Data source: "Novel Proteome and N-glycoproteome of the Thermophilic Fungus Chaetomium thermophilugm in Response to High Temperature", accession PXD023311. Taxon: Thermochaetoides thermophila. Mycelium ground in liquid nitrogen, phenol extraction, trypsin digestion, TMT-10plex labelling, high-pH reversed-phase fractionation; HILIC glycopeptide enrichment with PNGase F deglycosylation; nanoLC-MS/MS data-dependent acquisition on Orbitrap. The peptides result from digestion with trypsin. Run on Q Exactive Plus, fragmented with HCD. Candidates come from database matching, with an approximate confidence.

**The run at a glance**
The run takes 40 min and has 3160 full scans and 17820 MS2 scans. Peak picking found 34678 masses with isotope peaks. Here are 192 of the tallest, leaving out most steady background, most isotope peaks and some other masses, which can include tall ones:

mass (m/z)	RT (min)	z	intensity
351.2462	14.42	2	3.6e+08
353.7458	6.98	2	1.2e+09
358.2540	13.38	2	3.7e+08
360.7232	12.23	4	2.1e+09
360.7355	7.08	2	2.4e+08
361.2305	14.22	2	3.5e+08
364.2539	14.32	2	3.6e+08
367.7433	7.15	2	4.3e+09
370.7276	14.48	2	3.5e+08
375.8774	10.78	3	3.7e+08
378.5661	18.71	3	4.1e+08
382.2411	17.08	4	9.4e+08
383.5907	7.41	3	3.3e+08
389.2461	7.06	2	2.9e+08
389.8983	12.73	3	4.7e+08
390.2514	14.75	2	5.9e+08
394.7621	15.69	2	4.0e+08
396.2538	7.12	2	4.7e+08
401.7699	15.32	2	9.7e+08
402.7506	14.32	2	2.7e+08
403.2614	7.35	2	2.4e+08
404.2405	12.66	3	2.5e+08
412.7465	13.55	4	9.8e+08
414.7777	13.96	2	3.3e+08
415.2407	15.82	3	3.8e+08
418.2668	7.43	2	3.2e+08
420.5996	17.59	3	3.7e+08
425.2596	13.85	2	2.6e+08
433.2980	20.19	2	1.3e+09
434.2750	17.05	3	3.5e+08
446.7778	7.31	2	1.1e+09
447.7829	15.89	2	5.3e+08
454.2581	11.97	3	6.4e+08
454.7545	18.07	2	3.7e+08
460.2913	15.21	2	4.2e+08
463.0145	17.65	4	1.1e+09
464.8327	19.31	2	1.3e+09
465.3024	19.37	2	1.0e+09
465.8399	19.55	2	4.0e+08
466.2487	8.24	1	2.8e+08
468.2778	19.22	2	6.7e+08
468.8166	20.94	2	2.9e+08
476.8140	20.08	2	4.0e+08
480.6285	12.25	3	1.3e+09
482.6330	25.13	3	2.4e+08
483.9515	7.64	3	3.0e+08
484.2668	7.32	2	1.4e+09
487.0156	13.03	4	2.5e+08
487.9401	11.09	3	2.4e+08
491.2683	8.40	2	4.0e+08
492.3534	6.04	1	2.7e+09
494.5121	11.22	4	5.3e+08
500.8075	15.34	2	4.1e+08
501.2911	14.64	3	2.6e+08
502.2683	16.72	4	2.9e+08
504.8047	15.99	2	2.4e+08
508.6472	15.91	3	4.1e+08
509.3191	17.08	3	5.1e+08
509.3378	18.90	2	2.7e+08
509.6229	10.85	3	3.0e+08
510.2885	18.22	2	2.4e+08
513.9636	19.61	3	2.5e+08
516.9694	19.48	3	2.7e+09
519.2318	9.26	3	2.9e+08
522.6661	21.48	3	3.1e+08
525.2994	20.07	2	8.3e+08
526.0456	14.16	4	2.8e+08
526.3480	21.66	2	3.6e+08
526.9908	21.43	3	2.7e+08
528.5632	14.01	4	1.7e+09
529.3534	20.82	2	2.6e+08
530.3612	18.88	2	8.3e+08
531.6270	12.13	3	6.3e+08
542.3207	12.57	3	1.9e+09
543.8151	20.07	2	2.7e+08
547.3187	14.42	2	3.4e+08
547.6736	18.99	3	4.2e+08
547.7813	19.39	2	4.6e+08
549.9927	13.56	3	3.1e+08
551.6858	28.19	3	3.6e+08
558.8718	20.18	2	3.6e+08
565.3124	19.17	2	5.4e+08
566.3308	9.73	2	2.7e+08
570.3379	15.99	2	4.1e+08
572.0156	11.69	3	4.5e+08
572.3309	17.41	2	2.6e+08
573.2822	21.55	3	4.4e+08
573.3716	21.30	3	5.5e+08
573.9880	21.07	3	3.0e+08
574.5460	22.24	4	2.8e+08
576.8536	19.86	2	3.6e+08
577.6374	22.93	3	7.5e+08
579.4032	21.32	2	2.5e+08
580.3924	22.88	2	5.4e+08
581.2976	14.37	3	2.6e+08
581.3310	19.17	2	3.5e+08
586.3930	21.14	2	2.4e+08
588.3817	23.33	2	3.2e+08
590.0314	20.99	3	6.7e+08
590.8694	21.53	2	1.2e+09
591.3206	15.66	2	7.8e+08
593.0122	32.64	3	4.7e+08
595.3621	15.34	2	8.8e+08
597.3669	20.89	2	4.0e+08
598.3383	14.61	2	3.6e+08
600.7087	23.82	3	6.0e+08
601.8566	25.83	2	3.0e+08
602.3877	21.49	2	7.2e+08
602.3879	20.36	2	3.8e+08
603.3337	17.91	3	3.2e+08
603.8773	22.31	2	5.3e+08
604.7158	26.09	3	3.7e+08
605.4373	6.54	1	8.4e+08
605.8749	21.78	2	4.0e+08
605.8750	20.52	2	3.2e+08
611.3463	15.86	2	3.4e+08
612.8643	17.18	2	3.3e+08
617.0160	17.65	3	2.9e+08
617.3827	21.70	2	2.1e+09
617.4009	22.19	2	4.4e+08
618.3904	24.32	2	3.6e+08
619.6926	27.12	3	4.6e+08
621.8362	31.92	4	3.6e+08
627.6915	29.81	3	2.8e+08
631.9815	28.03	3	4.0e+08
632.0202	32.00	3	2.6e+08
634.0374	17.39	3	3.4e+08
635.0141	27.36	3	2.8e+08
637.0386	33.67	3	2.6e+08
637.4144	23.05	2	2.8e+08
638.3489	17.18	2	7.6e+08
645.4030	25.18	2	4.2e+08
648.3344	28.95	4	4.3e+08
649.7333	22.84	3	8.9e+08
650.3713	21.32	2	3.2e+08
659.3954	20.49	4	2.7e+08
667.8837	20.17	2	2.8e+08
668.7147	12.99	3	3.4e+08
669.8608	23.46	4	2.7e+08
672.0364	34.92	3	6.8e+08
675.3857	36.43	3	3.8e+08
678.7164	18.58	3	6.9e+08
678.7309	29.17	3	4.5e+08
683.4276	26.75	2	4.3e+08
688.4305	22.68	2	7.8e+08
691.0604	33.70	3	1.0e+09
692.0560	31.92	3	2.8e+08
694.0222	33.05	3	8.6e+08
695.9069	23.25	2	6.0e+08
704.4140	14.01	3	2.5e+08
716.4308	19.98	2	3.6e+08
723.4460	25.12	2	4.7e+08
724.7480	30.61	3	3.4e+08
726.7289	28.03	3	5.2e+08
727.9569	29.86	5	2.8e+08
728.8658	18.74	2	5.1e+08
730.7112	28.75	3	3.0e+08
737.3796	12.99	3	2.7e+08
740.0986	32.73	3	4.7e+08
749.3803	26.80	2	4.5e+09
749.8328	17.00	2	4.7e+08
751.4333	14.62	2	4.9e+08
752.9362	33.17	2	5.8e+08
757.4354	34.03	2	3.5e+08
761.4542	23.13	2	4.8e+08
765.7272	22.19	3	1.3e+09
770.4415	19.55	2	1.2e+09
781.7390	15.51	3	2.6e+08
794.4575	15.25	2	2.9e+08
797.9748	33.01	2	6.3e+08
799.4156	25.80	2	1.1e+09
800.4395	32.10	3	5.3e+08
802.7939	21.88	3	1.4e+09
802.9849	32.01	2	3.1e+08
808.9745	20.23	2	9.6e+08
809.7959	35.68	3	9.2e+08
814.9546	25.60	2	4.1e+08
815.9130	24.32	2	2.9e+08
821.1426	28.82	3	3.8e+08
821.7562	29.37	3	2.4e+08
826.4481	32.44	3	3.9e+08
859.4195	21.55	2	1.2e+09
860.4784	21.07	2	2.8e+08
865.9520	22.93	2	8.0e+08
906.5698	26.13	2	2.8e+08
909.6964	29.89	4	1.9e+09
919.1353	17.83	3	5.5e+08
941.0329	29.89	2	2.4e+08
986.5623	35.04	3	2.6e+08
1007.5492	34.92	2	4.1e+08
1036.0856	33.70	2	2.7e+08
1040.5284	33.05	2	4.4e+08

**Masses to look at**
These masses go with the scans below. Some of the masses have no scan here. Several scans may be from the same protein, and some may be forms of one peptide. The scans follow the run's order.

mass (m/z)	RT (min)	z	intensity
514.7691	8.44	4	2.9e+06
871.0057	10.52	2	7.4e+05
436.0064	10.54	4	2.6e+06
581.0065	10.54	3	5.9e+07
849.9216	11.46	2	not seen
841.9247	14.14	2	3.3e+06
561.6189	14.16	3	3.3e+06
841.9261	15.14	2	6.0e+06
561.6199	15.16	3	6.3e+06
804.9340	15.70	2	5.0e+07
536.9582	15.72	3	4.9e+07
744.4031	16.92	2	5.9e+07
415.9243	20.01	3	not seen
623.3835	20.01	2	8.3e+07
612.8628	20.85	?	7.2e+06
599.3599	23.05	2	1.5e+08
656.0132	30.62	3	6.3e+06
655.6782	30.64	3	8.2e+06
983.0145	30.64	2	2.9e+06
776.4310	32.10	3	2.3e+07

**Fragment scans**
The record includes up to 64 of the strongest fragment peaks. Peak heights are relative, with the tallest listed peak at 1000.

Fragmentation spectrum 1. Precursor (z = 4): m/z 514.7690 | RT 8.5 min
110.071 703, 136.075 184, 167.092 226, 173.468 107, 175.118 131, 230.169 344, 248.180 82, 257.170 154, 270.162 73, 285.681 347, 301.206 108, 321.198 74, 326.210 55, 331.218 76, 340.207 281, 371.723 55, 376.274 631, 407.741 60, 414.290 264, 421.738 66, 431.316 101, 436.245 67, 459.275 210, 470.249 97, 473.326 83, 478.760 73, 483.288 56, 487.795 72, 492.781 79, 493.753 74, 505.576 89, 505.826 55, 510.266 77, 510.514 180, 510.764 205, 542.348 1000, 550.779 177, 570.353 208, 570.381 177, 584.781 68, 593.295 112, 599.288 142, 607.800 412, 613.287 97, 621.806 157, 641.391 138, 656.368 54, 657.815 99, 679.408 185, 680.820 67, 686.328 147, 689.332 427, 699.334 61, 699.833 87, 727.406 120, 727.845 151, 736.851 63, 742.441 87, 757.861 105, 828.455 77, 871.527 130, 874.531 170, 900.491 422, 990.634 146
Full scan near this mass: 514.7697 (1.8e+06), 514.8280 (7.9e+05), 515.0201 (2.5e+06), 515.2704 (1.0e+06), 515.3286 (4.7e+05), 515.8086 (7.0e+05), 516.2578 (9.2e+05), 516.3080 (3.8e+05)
Assigned peaks: {"376.274": "y1", "570.353": "y2", "285.681": "y2^2", "641.391": "y3", "321.198": "y3^2", "742.441": "y4", "371.723": "y4^2", "436.245": "y5^2", "493.753": "y6^2", "550.779": "y7^2", "607.800": "y8^2", "689.332": "y9^2", "757.861": "y10^2", "505.576": "y10^3", "301.206": "b1", "414.290": "b2", "542.348": "b3", "679.408": "b4", "340.207": "b4^2", "421.738": "b5^2", "478.760": "b6^2", "593.295": "b8^2", "657.815": "b9^2", "599.288": "y8-NH3^2", "680.820": "y9-NH3^2", "470.249": "b6-NH3^2", "584.781": "b8-NH3^2", "699.334": "b10-H2O^2", "699.833": "b10-NH3^2", "510.266": "p-H2O^4", "510.514": "p-NH3^4", "110.071": "immonium H", "136.075": "immonium Y", "230.169": "cleaved tag", "510.764": "p-NH3^4 isotope"}
Assignment: [TMT6plex]-AIQHYNNDETAH[Carbamidomethyl]K[TMT6plex]
Confidence: 90%
From: 2-oxoglutarate dehydrogenase, mitochondrial (CTHT_0001270, G0RZ09, Chaetomium thermophilum)

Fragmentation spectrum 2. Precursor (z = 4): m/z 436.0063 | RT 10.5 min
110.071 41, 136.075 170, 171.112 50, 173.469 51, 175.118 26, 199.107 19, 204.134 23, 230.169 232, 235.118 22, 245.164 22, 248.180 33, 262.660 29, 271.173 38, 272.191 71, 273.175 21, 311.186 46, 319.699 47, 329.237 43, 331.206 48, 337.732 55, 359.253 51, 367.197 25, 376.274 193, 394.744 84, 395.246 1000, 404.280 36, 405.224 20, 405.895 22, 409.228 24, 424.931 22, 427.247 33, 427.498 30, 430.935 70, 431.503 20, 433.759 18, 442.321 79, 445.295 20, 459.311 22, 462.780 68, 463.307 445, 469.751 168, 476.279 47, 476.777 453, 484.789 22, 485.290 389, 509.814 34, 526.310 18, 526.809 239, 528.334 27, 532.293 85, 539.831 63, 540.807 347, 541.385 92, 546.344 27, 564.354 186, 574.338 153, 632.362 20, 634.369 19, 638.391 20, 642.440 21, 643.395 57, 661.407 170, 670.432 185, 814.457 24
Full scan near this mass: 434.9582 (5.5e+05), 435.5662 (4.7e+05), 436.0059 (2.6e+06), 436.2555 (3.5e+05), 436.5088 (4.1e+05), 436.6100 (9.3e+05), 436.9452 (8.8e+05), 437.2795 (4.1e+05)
Assigned peaks: {"376.274": "y1", "463.307": "y2", "564.354": "y3", "661.407": "y4", "331.206": "y4^2", "337.732": "b2^2", "395.246": "b3^2", "476.777": "b4^2", "540.807": "b5^2", "445.295": "y2-H2O", "546.344": "y3-H2O", "643.395": "y4-H2O", "532.293": "b5-NH3^2", "431.503": "p-H2O^4", "171.112": "int. PT-CO", "199.107": "int. PT", "136.075": "immonium Y", "230.169": "cleaved tag"}
Assignment: [TMT6plex]-SK[TMT6plex]DYQPTSK[TMT6plex]
Confidence: 99%
From: 2-oxoglutarate dehydrogenase, mitochondrial (CTHT_0001270, G0RZ09, Chaetomium thermophilum)

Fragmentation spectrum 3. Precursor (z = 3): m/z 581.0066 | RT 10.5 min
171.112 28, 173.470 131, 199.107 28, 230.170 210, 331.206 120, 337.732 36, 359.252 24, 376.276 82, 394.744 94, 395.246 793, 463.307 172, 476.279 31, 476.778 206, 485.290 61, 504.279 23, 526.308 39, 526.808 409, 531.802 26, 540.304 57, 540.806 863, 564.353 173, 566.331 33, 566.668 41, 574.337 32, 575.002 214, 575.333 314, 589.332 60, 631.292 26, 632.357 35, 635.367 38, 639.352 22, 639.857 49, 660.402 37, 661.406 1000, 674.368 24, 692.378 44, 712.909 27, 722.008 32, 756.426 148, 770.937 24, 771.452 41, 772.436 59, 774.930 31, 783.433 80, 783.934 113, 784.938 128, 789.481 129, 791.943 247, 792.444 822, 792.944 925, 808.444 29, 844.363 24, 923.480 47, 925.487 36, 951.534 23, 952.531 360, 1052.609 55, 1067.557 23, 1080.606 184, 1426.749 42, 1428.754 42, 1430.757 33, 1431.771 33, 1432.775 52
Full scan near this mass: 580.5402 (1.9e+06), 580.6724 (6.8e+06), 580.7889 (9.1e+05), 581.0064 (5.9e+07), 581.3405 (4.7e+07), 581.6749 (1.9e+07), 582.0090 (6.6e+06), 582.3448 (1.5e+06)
Same neutral mass as scan 2, at another charge and at about the same time. Shared peaks include scan 2's b3^2, b4^2, b5^2, y1, y2, y3, y4 and y4^2.
Assigned peaks: {"376.276": "y1", "463.307": "y2", "564.353": "y3", "661.406": "y4", "331.206": "y4^2", "952.531": "y6", "1067.557": "y7", "712.909": "y8^2", "337.732": "b2^2", "789.481": "b3", "395.246": "b3^2", "476.778": "b4^2", "1080.606": "b5", "540.806": "b5^2", "589.332": "b6^2", "639.857": "b7^2", "359.252": "y1-NH3", "771.452": "y5-H2O", "772.436": "y5-NH3", "531.802": "b5-H2O^2", "674.368": "b8-H2O^2", "1052.609": "a5", "575.002": "p-H2O^3", "575.333": "p-NH3^3", "171.112": "int. PT-CO", "199.107": "int. PT", "230.170": "cleaved tag"}
Assignment: [TMT6plex]-SK[TMT6plex]DYQPTSK[TMT6plex]
Confidence: 99%
From: 2-oxoglutarate dehydrogenase, mitochondrial (CTHT_0001270, G0RZ09, Chaetomium thermophilum)

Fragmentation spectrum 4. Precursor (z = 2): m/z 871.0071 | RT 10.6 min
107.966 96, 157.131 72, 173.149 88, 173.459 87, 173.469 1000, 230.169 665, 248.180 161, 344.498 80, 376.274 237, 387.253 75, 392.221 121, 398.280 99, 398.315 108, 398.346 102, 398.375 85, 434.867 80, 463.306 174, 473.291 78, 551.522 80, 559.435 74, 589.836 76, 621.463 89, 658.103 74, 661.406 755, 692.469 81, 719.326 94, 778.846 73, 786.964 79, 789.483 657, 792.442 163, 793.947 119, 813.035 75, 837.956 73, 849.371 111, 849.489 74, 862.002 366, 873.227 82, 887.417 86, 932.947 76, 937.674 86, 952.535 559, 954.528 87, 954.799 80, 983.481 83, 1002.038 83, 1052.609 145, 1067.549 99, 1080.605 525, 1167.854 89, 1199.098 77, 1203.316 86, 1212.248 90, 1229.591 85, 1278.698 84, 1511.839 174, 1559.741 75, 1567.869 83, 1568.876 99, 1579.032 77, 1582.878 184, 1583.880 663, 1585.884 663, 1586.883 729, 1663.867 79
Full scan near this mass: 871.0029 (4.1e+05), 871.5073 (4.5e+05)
Same neutral mass as scan 3, in a different charge state and at about the same time. The peaks in common include that scan's b3, b5, y1, y2, y4 and y7.
Assigned peaks: {"376.274": "y1", "463.306": "y2", "661.406": "y4", "1067.549": "y7", "789.483": "b3", "952.535": "b4", "1080.605": "b5", "1278.698": "b7", "1052.609": "a5", "862.002": "p-H2O^2", "230.169": "cleaved tag"}
Assignment: [TMT6plex]-SK[TMT6plex]DYQPTSK[TMT6plex]
Confidence: 99%
From: 2-oxoglutarate dehydrogenase, mitochondrial (CTHT_0001270, G0RZ09, Chaetomium thermophilum)

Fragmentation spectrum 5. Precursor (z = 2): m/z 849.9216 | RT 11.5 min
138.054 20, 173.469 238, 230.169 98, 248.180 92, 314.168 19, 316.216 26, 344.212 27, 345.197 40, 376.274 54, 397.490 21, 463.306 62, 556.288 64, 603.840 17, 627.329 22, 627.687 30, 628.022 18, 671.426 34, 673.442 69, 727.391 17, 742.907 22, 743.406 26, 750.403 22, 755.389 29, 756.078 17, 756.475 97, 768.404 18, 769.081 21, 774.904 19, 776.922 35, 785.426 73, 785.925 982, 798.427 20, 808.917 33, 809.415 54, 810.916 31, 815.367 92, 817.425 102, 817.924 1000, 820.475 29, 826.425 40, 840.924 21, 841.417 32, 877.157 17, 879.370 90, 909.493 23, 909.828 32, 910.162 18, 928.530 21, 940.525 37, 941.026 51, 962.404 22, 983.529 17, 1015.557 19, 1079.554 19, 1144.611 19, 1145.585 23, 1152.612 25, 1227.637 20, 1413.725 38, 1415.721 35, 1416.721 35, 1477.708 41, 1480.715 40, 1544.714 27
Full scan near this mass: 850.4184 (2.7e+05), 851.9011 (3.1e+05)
Assigned peaks: {"376.274": "y1", "463.306": "y2", "673.442": "y4", "820.475": "y5", "1079.554": "y8", "344.212": "b1", "879.370": "b6", "756.475": "y5-CH4SO", "928.530": "y7-CH4SO", "1015.557": "y8-CH4SO", "556.288": "b3-CH4SO", "815.367": "b6-CH4SO", "962.404": "b7-CH4SO", "316.216": "a1", "817.924": "p-CH4SO^2", "840.924": "p-H2O^2", "230.169": "cleaved tag"}
Assignment: [TMT6plex]-NM[Oxidation]ESGDM[Oxidation]PISK[TMT6plex]
Confidence: 90%
From: 2-oxoglutarate dehydrogenase, mitochondrial (CTHT_0001270, G0RZ09, Chaetomium thermophilum)

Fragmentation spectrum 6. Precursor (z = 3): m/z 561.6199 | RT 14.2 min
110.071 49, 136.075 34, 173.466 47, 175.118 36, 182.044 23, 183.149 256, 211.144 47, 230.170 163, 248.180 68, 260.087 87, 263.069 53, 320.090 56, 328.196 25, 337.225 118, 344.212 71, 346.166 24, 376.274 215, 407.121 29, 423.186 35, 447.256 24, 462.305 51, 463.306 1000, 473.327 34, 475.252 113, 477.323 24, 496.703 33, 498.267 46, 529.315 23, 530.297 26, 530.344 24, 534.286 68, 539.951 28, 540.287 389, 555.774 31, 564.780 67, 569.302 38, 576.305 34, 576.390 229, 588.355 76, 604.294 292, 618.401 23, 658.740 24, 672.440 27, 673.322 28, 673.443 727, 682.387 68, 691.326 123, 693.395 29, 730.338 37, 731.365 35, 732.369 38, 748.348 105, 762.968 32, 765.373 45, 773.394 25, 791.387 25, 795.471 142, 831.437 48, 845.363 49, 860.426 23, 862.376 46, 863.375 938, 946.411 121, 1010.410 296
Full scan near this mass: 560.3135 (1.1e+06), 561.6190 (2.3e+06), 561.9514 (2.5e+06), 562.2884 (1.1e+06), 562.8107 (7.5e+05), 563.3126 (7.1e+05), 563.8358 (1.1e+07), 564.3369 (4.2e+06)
Against scan 5, the neutral mass is about 15.99 Da lighter. Shared peaks include that scan's b1, y1, y2 and y4. Shifted by that mass: scan 5's b6 to 863.375.
Assigned peaks: {"376.274": "y1", "463.306": "y2", "576.390": "y3", "673.443": "y4", "337.225": "y4^2", "540.287": "y8^2", "344.212": "b1", "475.252": "b2", "604.294": "b3", "691.326": "b4", "748.348": "b5", "863.375": "b6", "1010.410": "b7", "673.322": "b4-H2O", "730.338": "b5-H2O", "845.363": "b6-H2O", "946.411": "b7-CH4SO", "447.256": "a2", "576.305": "a3", "183.149": "int. PI-CO", "211.144": "int. PI", "260.087": "int. SGD", "263.069": "int. DM[Oxidation]", "320.090": "int. GDM[Oxidation]", "407.121": "int. SGDM[Oxidation]", "230.170": "cleaved tag"}
Assignment: [TMT6plex]-NMESGDM[Oxidation]PISK[TMT6plex]
Confidence: 99%
From: 2-oxoglutarate dehydrogenase, mitochondrial (CTHT_0001270, G0RZ09, Chaetomium thermophilum)

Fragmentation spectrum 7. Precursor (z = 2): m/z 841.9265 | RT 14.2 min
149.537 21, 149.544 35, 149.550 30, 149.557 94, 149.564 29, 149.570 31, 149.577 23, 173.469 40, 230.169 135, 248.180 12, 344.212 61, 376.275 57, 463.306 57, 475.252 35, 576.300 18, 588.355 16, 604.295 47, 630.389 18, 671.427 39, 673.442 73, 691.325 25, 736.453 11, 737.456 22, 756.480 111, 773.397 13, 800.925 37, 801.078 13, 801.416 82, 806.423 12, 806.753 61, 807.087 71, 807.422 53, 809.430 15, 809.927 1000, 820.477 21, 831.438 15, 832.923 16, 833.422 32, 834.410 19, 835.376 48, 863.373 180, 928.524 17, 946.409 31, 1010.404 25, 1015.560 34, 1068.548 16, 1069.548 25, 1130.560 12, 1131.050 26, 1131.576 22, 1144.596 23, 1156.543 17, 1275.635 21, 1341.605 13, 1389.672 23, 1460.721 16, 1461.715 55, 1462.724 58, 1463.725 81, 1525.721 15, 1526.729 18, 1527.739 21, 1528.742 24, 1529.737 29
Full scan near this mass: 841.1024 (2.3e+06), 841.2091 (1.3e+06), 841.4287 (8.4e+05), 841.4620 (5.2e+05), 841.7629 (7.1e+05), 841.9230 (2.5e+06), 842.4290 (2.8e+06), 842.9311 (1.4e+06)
The same neutral mass as scan 6, at another charge and at about the same time. Recurring here: scan 6's b2, b3, b4, b6, b7, y1, y2 and y4.
Assigned peaks: {"376.275": "y1", "463.306": "y2", "673.442": "y4", "820.477": "y5", "344.212": "b1", "475.252": "b2", "604.295": "b3", "691.325": "b4", "863.373": "b6", "1010.404": "b7", "756.480": "y5-CH4SO", "928.524": "y7-CH4SO", "1015.560": "y8-CH4SO", "1144.596": "y9-CH4SO", "1275.635": "y10-CH4SO", "946.409": "b7-CH4SO", "1156.543": "b9-CH4SO", "576.300": "a3", "835.376": "a6", "809.927": "p-CH4SO^2", "832.923": "p-H2O^2", "230.169": "cleaved tag", "833.422": "p-H2O^2 isotope"}
Assignment: [TMT6plex]-NMESGDM[Oxidation]PISK[TMT6plex]
Confidence: 99%
From: 2-oxoglutarate dehydrogenase, mitochondrial (CTHT_0001270, G0RZ09, Chaetomium thermophilum)

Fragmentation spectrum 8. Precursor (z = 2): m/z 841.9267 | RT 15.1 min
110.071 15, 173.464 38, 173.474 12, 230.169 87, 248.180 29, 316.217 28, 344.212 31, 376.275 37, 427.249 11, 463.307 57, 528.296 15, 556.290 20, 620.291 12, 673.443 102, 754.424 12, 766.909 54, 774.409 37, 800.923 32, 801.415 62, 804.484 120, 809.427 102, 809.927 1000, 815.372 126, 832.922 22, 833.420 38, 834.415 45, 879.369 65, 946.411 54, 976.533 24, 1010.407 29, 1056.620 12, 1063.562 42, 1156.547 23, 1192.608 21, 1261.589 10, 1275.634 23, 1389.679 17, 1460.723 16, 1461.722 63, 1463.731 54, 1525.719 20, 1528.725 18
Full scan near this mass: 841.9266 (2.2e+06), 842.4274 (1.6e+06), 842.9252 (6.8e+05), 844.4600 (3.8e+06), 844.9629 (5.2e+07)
The same precursor as scan 7. A modification may sit on another residue here, which would move the fragments between the two sites. Shared peaks include that scan's b1, b7, y1, y2 and y4.
Assigned peaks: {"376.275": "y1", "463.307": "y2", "673.443": "y4", "804.484": "y5", "976.533": "y7", "1063.562": "y8", "1192.608": "y9", "344.212": "b1", "620.291": "b3", "879.369": "b6", "1010.407": "b7", "1275.634": "y10-CH4SO", "427.249": "b2-CH4SO", "556.290": "b3-CH4SO", "815.372": "b6-CH4SO", "946.411": "b7-CH4SO", "1156.547": "b9-CH4SO", "316.217": "a1", "809.927": "p-CH4SO^2", "832.922": "p-H2O^2", "833.420": "p-NH3^2", "230.169": "cleaved tag"}
Assignment: [TMT6plex]-NM[Oxidation]ESGDMPISK[TMT6plex]
Confidence: 99%
From: 2-oxoglutarate dehydrogenase, mitochondrial (CTHT_0001270, G0RZ09, Chaetomium thermophilum)

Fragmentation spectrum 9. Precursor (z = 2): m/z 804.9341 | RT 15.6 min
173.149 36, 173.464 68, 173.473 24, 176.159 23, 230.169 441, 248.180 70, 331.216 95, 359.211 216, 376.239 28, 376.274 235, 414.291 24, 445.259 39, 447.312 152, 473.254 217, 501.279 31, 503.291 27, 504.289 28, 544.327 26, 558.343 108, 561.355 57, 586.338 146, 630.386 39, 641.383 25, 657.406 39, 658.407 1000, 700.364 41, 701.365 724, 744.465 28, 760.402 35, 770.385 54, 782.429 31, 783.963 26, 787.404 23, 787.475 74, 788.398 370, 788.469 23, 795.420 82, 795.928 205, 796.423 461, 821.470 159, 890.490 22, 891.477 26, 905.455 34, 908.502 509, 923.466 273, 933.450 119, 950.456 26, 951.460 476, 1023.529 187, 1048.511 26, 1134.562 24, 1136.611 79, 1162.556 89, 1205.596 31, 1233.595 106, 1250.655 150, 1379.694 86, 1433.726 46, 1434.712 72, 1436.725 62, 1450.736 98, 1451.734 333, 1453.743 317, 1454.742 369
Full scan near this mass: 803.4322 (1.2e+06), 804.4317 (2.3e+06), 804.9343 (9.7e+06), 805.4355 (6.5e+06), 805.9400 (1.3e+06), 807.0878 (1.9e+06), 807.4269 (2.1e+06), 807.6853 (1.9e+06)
Assigned peaks: {"376.274": "y1", "447.312": "y2", "561.355": "y3", "658.407": "y4", "821.470": "y5", "908.502": "y6", "1023.529": "y7", "1136.611": "y8", "1250.655": "y9", "359.211": "b1", "473.254": "b2", "586.338": "b3", "701.365": "b4", "788.398": "b5", "951.460": "b6", "1048.511": "b7", "1162.556": "b8", "1233.595": "b9", "544.327": "y3-NH3", "641.383": "y4-NH3", "890.490": "y6-H2O", "891.477": "y6-NH3", "770.385": "b5-H2O", "933.450": "b6-H2O", "331.216": "a1", "445.259": "a2", "558.343": "a3", "760.402": "a5", "923.466": "a6", "1134.562": "a8", "1205.596": "a9", "795.928": "p-H2O^2", "796.423": "p-NH3^2", "230.169": "cleaved tag"}
Assignment: [TMT6plex]-ENLDSYPNAK[TMT6plex]
Confidence: 99%
From: 2-oxoglutarate dehydrogenase, mitochondrial (CTHT_0001270, G0RZ09, Chaetomium thermophilum)

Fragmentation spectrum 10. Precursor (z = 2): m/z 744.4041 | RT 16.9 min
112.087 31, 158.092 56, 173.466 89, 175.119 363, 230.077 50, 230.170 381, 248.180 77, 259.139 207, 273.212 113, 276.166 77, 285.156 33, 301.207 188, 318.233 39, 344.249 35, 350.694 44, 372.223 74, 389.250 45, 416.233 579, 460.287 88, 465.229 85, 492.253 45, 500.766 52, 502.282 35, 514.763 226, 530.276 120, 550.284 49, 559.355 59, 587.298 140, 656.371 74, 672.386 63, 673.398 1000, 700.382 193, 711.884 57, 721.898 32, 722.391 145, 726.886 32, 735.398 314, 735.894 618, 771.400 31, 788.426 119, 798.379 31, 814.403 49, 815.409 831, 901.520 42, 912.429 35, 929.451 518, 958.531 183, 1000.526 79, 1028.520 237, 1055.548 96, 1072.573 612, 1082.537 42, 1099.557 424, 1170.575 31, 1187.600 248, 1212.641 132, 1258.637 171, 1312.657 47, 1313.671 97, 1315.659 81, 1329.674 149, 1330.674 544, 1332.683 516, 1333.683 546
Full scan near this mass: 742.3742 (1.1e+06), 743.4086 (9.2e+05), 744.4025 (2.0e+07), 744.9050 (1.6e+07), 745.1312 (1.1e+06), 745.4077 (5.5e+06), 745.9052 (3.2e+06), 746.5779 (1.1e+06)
Assigned peaks: {"175.119": "y1", "276.166": "y2", "389.250": "y3", "460.287": "y4", "559.355": "y5", "673.398": "y6", "788.426": "y7", "958.531": "y9", "1072.573": "y10", "1187.600": "y11", "301.207": "b1", "416.233": "b2", "530.276": "b3", "587.298": "b4", "700.382": "b5", "815.409": "b6", "929.451": "b7", "1028.520": "b8", "1099.557": "b9", "1212.641": "b10", "158.092": "y1-NH3", "259.139": "y2-NH3", "372.223": "y3-NH3", "656.371": "y6-NH3", "771.400": "y7-NH3", "1055.548": "y10-NH3", "1170.575": "y11-NH3", "798.379": "b6-NH3", "912.429": "b7-NH3", "1082.537": "b9-NH3", "273.212": "a1", "502.282": "a3", "672.386": "a5", "1000.526": "a8", "735.398": "p-H2O^2", "735.894": "p-NH3^2", "230.077": "int. DN", "285.156": "int. NGL", "112.087": "immonium R-NH3", "230.170": "cleaved tag"}
Assignment: [TMT6plex]-ADNGLDNVAITR
Confidence: 99%
From: 2-oxoglutarate dehydrogenase, mitochondrial (CTHT_0001270, G0RZ09, Chaetomium thermophilum)

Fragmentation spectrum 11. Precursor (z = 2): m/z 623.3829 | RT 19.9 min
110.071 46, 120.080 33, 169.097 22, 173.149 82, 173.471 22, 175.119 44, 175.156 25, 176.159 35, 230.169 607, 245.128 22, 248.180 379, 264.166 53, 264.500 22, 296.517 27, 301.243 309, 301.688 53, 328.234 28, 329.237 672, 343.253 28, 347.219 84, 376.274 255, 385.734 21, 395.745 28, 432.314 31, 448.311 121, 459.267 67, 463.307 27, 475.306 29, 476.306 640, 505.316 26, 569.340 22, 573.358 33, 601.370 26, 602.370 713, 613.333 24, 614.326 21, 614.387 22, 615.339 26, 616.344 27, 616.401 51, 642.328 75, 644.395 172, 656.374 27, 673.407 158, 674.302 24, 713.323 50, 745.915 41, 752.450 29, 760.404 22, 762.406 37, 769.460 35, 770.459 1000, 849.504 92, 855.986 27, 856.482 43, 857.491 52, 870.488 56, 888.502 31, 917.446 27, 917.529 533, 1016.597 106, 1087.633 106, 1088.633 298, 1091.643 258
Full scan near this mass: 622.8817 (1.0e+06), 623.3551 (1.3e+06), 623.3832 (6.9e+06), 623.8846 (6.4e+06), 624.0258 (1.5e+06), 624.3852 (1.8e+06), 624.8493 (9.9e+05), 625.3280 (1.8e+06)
Assigned peaks: {"376.274": "y1", "505.316": "y2", "602.370": "y3", "673.407": "y4", "770.459": "y5", "385.734": "y5^2", "917.529": "y6", "459.267": "y6^2", "329.237": "b1", "476.306": "b2", "573.358": "b3", "644.395": "b4", "870.488": "b6", "656.374": "y4-NH3", "752.450": "y5-H2O", "301.243": "a1", "448.311": "a2", "616.401": "a4", "169.097": "int. PA", "245.128": "int. FP", "120.080": "immonium F", "230.169": "cleaved tag"}
Assignment: [TMT6plex]-VFPAPEK[TMT6plex]
Confidence: 99%
From: 2-oxoglutarate dehydrogenase, mitochondrial (CTHT_0001270, G0RZ09, Chaetomium thermophilum)

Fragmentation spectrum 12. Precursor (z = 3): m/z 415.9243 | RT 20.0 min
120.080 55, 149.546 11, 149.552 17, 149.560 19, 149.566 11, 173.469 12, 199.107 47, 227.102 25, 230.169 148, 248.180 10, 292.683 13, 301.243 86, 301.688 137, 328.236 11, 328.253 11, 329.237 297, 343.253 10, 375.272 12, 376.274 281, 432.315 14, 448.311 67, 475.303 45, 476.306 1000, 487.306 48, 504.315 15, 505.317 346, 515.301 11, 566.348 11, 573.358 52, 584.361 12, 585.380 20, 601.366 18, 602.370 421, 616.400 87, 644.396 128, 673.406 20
Same neutral mass as scan 11, at another charge and at about the same time. The peaks in common include scan 11's b1, b2, b3, b4, y1, y2, y3 and y4.
Assigned peaks: {"376.274": "y1", "505.317": "y2", "602.370": "y3", "301.688": "y3^2", "673.406": "y4", "329.237": "b1", "476.306": "b2", "573.358": "b3", "644.396": "b4", "487.306": "y2-H2O", "584.361": "y3-H2O", "292.683": "y3-H2O^2", "301.243": "a1", "448.311": "a2", "616.400": "a4", "199.107": "int. PE-CO", "227.102": "int. PE", "120.080": "immonium F", "230.169": "cleaved tag"}
Assignment: [TMT6plex]-VFPAPEK[TMT6plex]
Confidence: 99%
From: 2-oxoglutarate dehydrogenase, mitochondrial (CTHT_0001270, G0RZ09, Chaetomium thermophilum)

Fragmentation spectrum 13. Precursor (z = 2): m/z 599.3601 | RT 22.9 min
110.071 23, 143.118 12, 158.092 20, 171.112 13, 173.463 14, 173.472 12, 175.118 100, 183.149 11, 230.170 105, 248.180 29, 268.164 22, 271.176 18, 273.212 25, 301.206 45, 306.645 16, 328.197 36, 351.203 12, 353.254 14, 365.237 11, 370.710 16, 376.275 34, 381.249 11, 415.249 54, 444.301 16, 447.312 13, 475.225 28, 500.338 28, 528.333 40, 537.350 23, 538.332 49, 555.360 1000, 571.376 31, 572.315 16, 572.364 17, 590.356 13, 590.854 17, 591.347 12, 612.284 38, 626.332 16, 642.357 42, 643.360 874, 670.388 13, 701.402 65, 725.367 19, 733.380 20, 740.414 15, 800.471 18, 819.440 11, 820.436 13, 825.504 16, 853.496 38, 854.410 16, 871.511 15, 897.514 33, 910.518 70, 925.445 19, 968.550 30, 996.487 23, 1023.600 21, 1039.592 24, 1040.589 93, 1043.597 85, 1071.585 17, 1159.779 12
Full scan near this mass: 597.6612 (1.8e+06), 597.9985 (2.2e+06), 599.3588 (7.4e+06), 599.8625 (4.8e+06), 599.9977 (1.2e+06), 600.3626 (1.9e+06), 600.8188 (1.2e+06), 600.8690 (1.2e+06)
Assigned peaks: {"175.118": "y1", "555.360": "y5", "670.388": "y6", "897.514": "y8", "301.206": "b1", "415.249": "b2", "528.333": "b3", "643.360": "b4", "740.414": "b5", "853.496": "b6", "910.518": "b7", "1023.600": "b8", "158.092": "y1-NH3", "271.176": "y2-NH3", "328.197": "y3-NH3", "538.332": "y5-NH3", "626.332": "b4-NH3", "273.212": "a1", "500.338": "a3", "825.504": "a6", "590.356": "p-H2O^2", "143.118": "int. LG-CO", "171.112": "int. LG", "268.164": "int. PLG", "381.249": "int. PLGI", "230.170": "cleaved tag", "590.854": "p-H2O^2 isotope"}
Assignment: [TMT6plex]-ANIDPLGIR
Confidence: 99%
From: 2-oxoglutarate dehydrogenase, mitochondrial (CTHT_0001270, G0RZ09, Chaetomium thermophilum)

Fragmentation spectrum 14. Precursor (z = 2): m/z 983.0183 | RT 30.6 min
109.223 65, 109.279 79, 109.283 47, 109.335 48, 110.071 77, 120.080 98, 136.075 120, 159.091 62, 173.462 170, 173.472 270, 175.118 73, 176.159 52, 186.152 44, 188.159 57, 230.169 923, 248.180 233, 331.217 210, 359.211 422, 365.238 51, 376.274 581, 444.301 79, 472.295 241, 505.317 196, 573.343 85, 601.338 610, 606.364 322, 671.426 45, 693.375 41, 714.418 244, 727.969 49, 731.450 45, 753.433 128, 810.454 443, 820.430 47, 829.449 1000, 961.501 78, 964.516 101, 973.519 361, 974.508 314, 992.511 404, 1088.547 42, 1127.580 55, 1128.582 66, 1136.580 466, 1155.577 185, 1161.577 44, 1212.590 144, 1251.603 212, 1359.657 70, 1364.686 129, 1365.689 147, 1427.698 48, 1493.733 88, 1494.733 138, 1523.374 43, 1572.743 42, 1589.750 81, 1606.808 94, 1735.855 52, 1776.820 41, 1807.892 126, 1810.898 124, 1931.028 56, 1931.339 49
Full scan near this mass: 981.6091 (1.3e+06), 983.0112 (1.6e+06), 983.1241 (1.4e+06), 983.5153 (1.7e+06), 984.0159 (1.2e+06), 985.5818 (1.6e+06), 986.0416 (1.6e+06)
Assigned peaks: {"376.274": "y1", "505.317": "y2", "606.364": "y3", "753.433": "y4", "810.454": "y5", "973.519": "y6", "1136.580": "y7", "1251.603": "y8", "1364.686": "y9", "1493.733": "y10", "1606.808": "y11", "359.211": "b1", "472.295": "b2", "601.338": "b3", "714.418": "b4", "829.449": "b5", "992.511": "b6", "1155.577": "b7", "1212.590": "b8", "1359.657": "b9", "1589.750": "b11", "331.217": "a1", "444.301": "a2", "573.343": "a3", "964.516": "a6", "1127.580": "a7", "974.508": "p-NH3^2", "120.080": "immonium F", "136.075": "immonium Y", "230.169": "cleaved tag", "1128.582": "a7 isotope", "1365.689": "y9 isotope", "1494.733": "y10 isotope"}
Assignment: [TMT6plex]-ELELDYYGFTEK[TMT6plex]
Confidence: 99%
From: 2-oxoglutarate dehydrogenase, mitochondrial (CTHT_0001270, G0RZ09, Chaetomium thermophilum)

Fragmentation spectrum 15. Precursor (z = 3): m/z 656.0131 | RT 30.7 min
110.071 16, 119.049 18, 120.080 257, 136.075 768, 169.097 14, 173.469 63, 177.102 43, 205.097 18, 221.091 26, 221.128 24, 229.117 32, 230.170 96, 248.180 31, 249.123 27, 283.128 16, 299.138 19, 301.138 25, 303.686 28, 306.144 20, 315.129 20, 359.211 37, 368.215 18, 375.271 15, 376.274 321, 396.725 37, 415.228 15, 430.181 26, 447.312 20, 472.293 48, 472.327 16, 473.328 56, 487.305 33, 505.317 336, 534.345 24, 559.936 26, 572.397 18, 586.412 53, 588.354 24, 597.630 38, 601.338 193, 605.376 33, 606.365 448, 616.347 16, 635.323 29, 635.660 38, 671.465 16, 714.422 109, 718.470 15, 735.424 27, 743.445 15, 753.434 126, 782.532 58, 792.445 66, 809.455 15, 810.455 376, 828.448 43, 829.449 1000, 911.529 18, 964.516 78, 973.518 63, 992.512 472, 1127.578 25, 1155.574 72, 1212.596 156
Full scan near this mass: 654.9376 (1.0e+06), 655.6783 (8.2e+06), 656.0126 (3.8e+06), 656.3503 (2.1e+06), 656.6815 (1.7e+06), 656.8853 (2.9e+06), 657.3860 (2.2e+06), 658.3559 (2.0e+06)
Assigned peaks: {"376.274": "y1", "505.317": "y2", "606.365": "y3", "303.686": "y3^2", "753.434": "y4", "810.455": "y5", "973.518": "y6", "359.211": "b1", "472.293": "b2", "601.338": "b3", "714.422": "b4", "829.449": "b5", "992.512": "b6", "1155.574": "b7", "1212.596": "b8", "487.305": "y2-H2O", "588.354": "y3-H2O", "735.424": "y4-H2O", "368.215": "y4-H2O^2", "792.445": "y5-H2O", "396.725": "y5-H2O^2", "964.516": "a6", "1127.578": "a7", "177.102": "int. GF-CO", "205.097": "int. GF", "221.091": "int. YG", "221.128": "int. FT-CO", "229.117": "int. LD", "249.123": "int. FT", "306.144": "int. GFT", "120.080": "immonium F", "136.075": "immonium Y", "230.170": "cleaved tag"}
Assignment: [TMT6plex]-ELELDYYGFTEK[TMT6plex] with an M+1 precursor
Confidence: 99%
From: 2-oxoglutarate dehydrogenase, mitochondrial (CTHT_0001270, G0RZ09, Chaetomium thermophilum)

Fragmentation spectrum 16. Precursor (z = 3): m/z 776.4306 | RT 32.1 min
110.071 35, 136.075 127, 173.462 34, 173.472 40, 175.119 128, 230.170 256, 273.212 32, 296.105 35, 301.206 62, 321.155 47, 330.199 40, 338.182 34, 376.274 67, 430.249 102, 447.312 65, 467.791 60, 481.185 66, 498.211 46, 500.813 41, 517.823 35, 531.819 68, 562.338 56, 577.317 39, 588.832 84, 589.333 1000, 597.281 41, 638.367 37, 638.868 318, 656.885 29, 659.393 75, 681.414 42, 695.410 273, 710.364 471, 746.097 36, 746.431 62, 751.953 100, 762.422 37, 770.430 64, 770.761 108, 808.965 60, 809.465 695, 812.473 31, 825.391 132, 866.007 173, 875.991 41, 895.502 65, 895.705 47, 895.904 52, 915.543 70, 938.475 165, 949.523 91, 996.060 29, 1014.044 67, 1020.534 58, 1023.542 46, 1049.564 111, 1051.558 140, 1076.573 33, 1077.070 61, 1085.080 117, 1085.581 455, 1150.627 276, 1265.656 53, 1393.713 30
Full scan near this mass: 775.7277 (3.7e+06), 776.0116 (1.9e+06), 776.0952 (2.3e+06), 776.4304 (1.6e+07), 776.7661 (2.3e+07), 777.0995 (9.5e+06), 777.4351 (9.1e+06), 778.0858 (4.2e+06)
Assigned peaks: {"175.119": "y1", "338.182": "y2", "498.211": "y3", "597.281": "y4", "710.364": "y5", "825.391": "y6", "938.475": "y7", "1051.558": "y8", "1150.627": "y9", "1265.656": "y10", "1393.713": "y11", "875.991": "y12^2", "949.523": "y13^2", "1014.044": "y14^2", "301.206": "b1", "430.249": "b2", "577.317": "b3", "467.791": "b4^2", "531.819": "b5^2", "589.333": "b6^2", "638.868": "b7^2", "695.410": "b8^2", "751.953": "b9^2", "809.465": "b10^2", "866.007": "b11^2", "915.543": "b12^2", "321.155": "y2-NH3", "481.185": "y3-NH3", "273.212": "a1", "770.430": "p-H2O^3", "770.761": "p-NH3^3", "136.075": "immonium Y", "230.170": "cleaved tag"}
Assignment: [TMT6plex]-AEFK[TMT6plex]QDVIIDLVC[Carbamidomethyl]YR
Confidence: 99%
From: 2-oxoglutarate dehydrogenase, mitochondrial (CTHT_0001270, G0RZ09, Chaetomium thermophilum)

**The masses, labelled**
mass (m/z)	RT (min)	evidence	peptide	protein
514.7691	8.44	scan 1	[TMT6plex]-AIQHYNNDETAH[Carbamidomethyl]K[TMT6plex]	2-oxoglutarate dehydrogenase, mitochondrial (G0RZ09)
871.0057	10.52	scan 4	[TMT6plex]-SK[TMT6plex]DYQPTSK[TMT6plex]	2-oxoglutarate dehydrogenase, mitochondrial (G0RZ09)
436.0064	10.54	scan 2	[TMT6plex]-SK[TMT6plex]DYQPTSK[TMT6plex]	2-oxoglutarate dehydrogenase, mitochondrial (G0RZ09)
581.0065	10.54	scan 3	[TMT6plex]-SK[TMT6plex]DYQPTSK[TMT6plex]	2-oxoglutarate dehydrogenase, mitochondrial (G0RZ09)
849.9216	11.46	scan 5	[TMT6plex]-NM[Oxidation]ESGDM[Oxidation]PISK[TMT6plex]	2-oxoglutarate dehydrogenase, mitochondrial (G0RZ09)
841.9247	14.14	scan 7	[TMT6plex]-NMESGDM[Oxidation]PISK[TMT6plex]	2-oxoglutarate dehydrogenase, mitochondrial (G0RZ09)
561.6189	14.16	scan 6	[TMT6plex]-NMESGDM[Oxidation]PISK[TMT6plex]	2-oxoglutarate dehydrogenase, mitochondrial (G0RZ09)
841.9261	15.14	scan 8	[TMT6plex]-NM[Oxidation]ESGDMPISK[TMT6plex]	2-oxoglutarate dehydrogenase, mitochondrial (G0RZ09)
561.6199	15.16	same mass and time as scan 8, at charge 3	[TMT6plex]-NM[Oxidation]ESGDMPISK[TMT6plex]	2-oxoglutarate dehydrogenase, mitochondrial (G0RZ09)
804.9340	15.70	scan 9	[TMT6plex]-ENLDSYPNAK[TMT6plex]	2-oxoglutarate dehydrogenase, mitochondrial (G0RZ09)
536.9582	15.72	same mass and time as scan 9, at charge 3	[TMT6plex]-ENLDSYPNAK[TMT6plex]	2-oxoglutarate dehydrogenase, mitochondrial (G0RZ09)
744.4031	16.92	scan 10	[TMT6plex]-ADNGLDNVAITR	2-oxoglutarate dehydrogenase, mitochondrial (G0RZ09)
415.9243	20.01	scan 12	[TMT6plex]-VFPAPEK[TMT6plex]	2-oxoglutarate dehydrogenase, mitochondrial (G0RZ09)
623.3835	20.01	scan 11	[TMT6plex]-VFPAPEK[TMT6plex]	2-oxoglutarate dehydrogenase, mitochondrial (G0RZ09)
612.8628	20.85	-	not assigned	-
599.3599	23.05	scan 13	[TMT6plex]-ANIDPLGIR	2-oxoglutarate dehydrogenase, mitochondrial (G0RZ09)
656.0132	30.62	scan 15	[TMT6plex]-ELELDYYGFTEK[TMT6plex] with an M+1 precursor	2-oxoglutarate dehydrogenase, mitochondrial (G0RZ09)
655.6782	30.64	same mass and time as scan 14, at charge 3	[TMT6plex]-ELELDYYGFTEK[TMT6plex]	2-oxoglutarate dehydrogenase, mitochondrial (G0RZ09)
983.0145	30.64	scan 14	[TMT6plex]-ELELDYYGFTEK[TMT6plex]	2-oxoglutarate dehydrogenase, mitochondrial (G0RZ09)
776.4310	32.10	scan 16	[TMT6plex]-AEFK[TMT6plex]QDVIIDLVC[Carbamidomethyl]YR	2-oxoglutarate dehydrogenase, mitochondrial (G0RZ09)

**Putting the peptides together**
- Scans 1, 2, 3, 4, 5, 6, 7, 8, 9, 10, 11, 12, 13, 14, 15 and 16: 9 peptides of 2-oxoglutarate dehydrogenase, mitochondrial (CTHT_0001270, G0RZ09, Chaetomium thermophilum). These scans cover residues 95-105, 159-167, 180-191, 403-415, 509-523, 587-595, 821-827, 930-941 and 955-964 of its 1042 residues.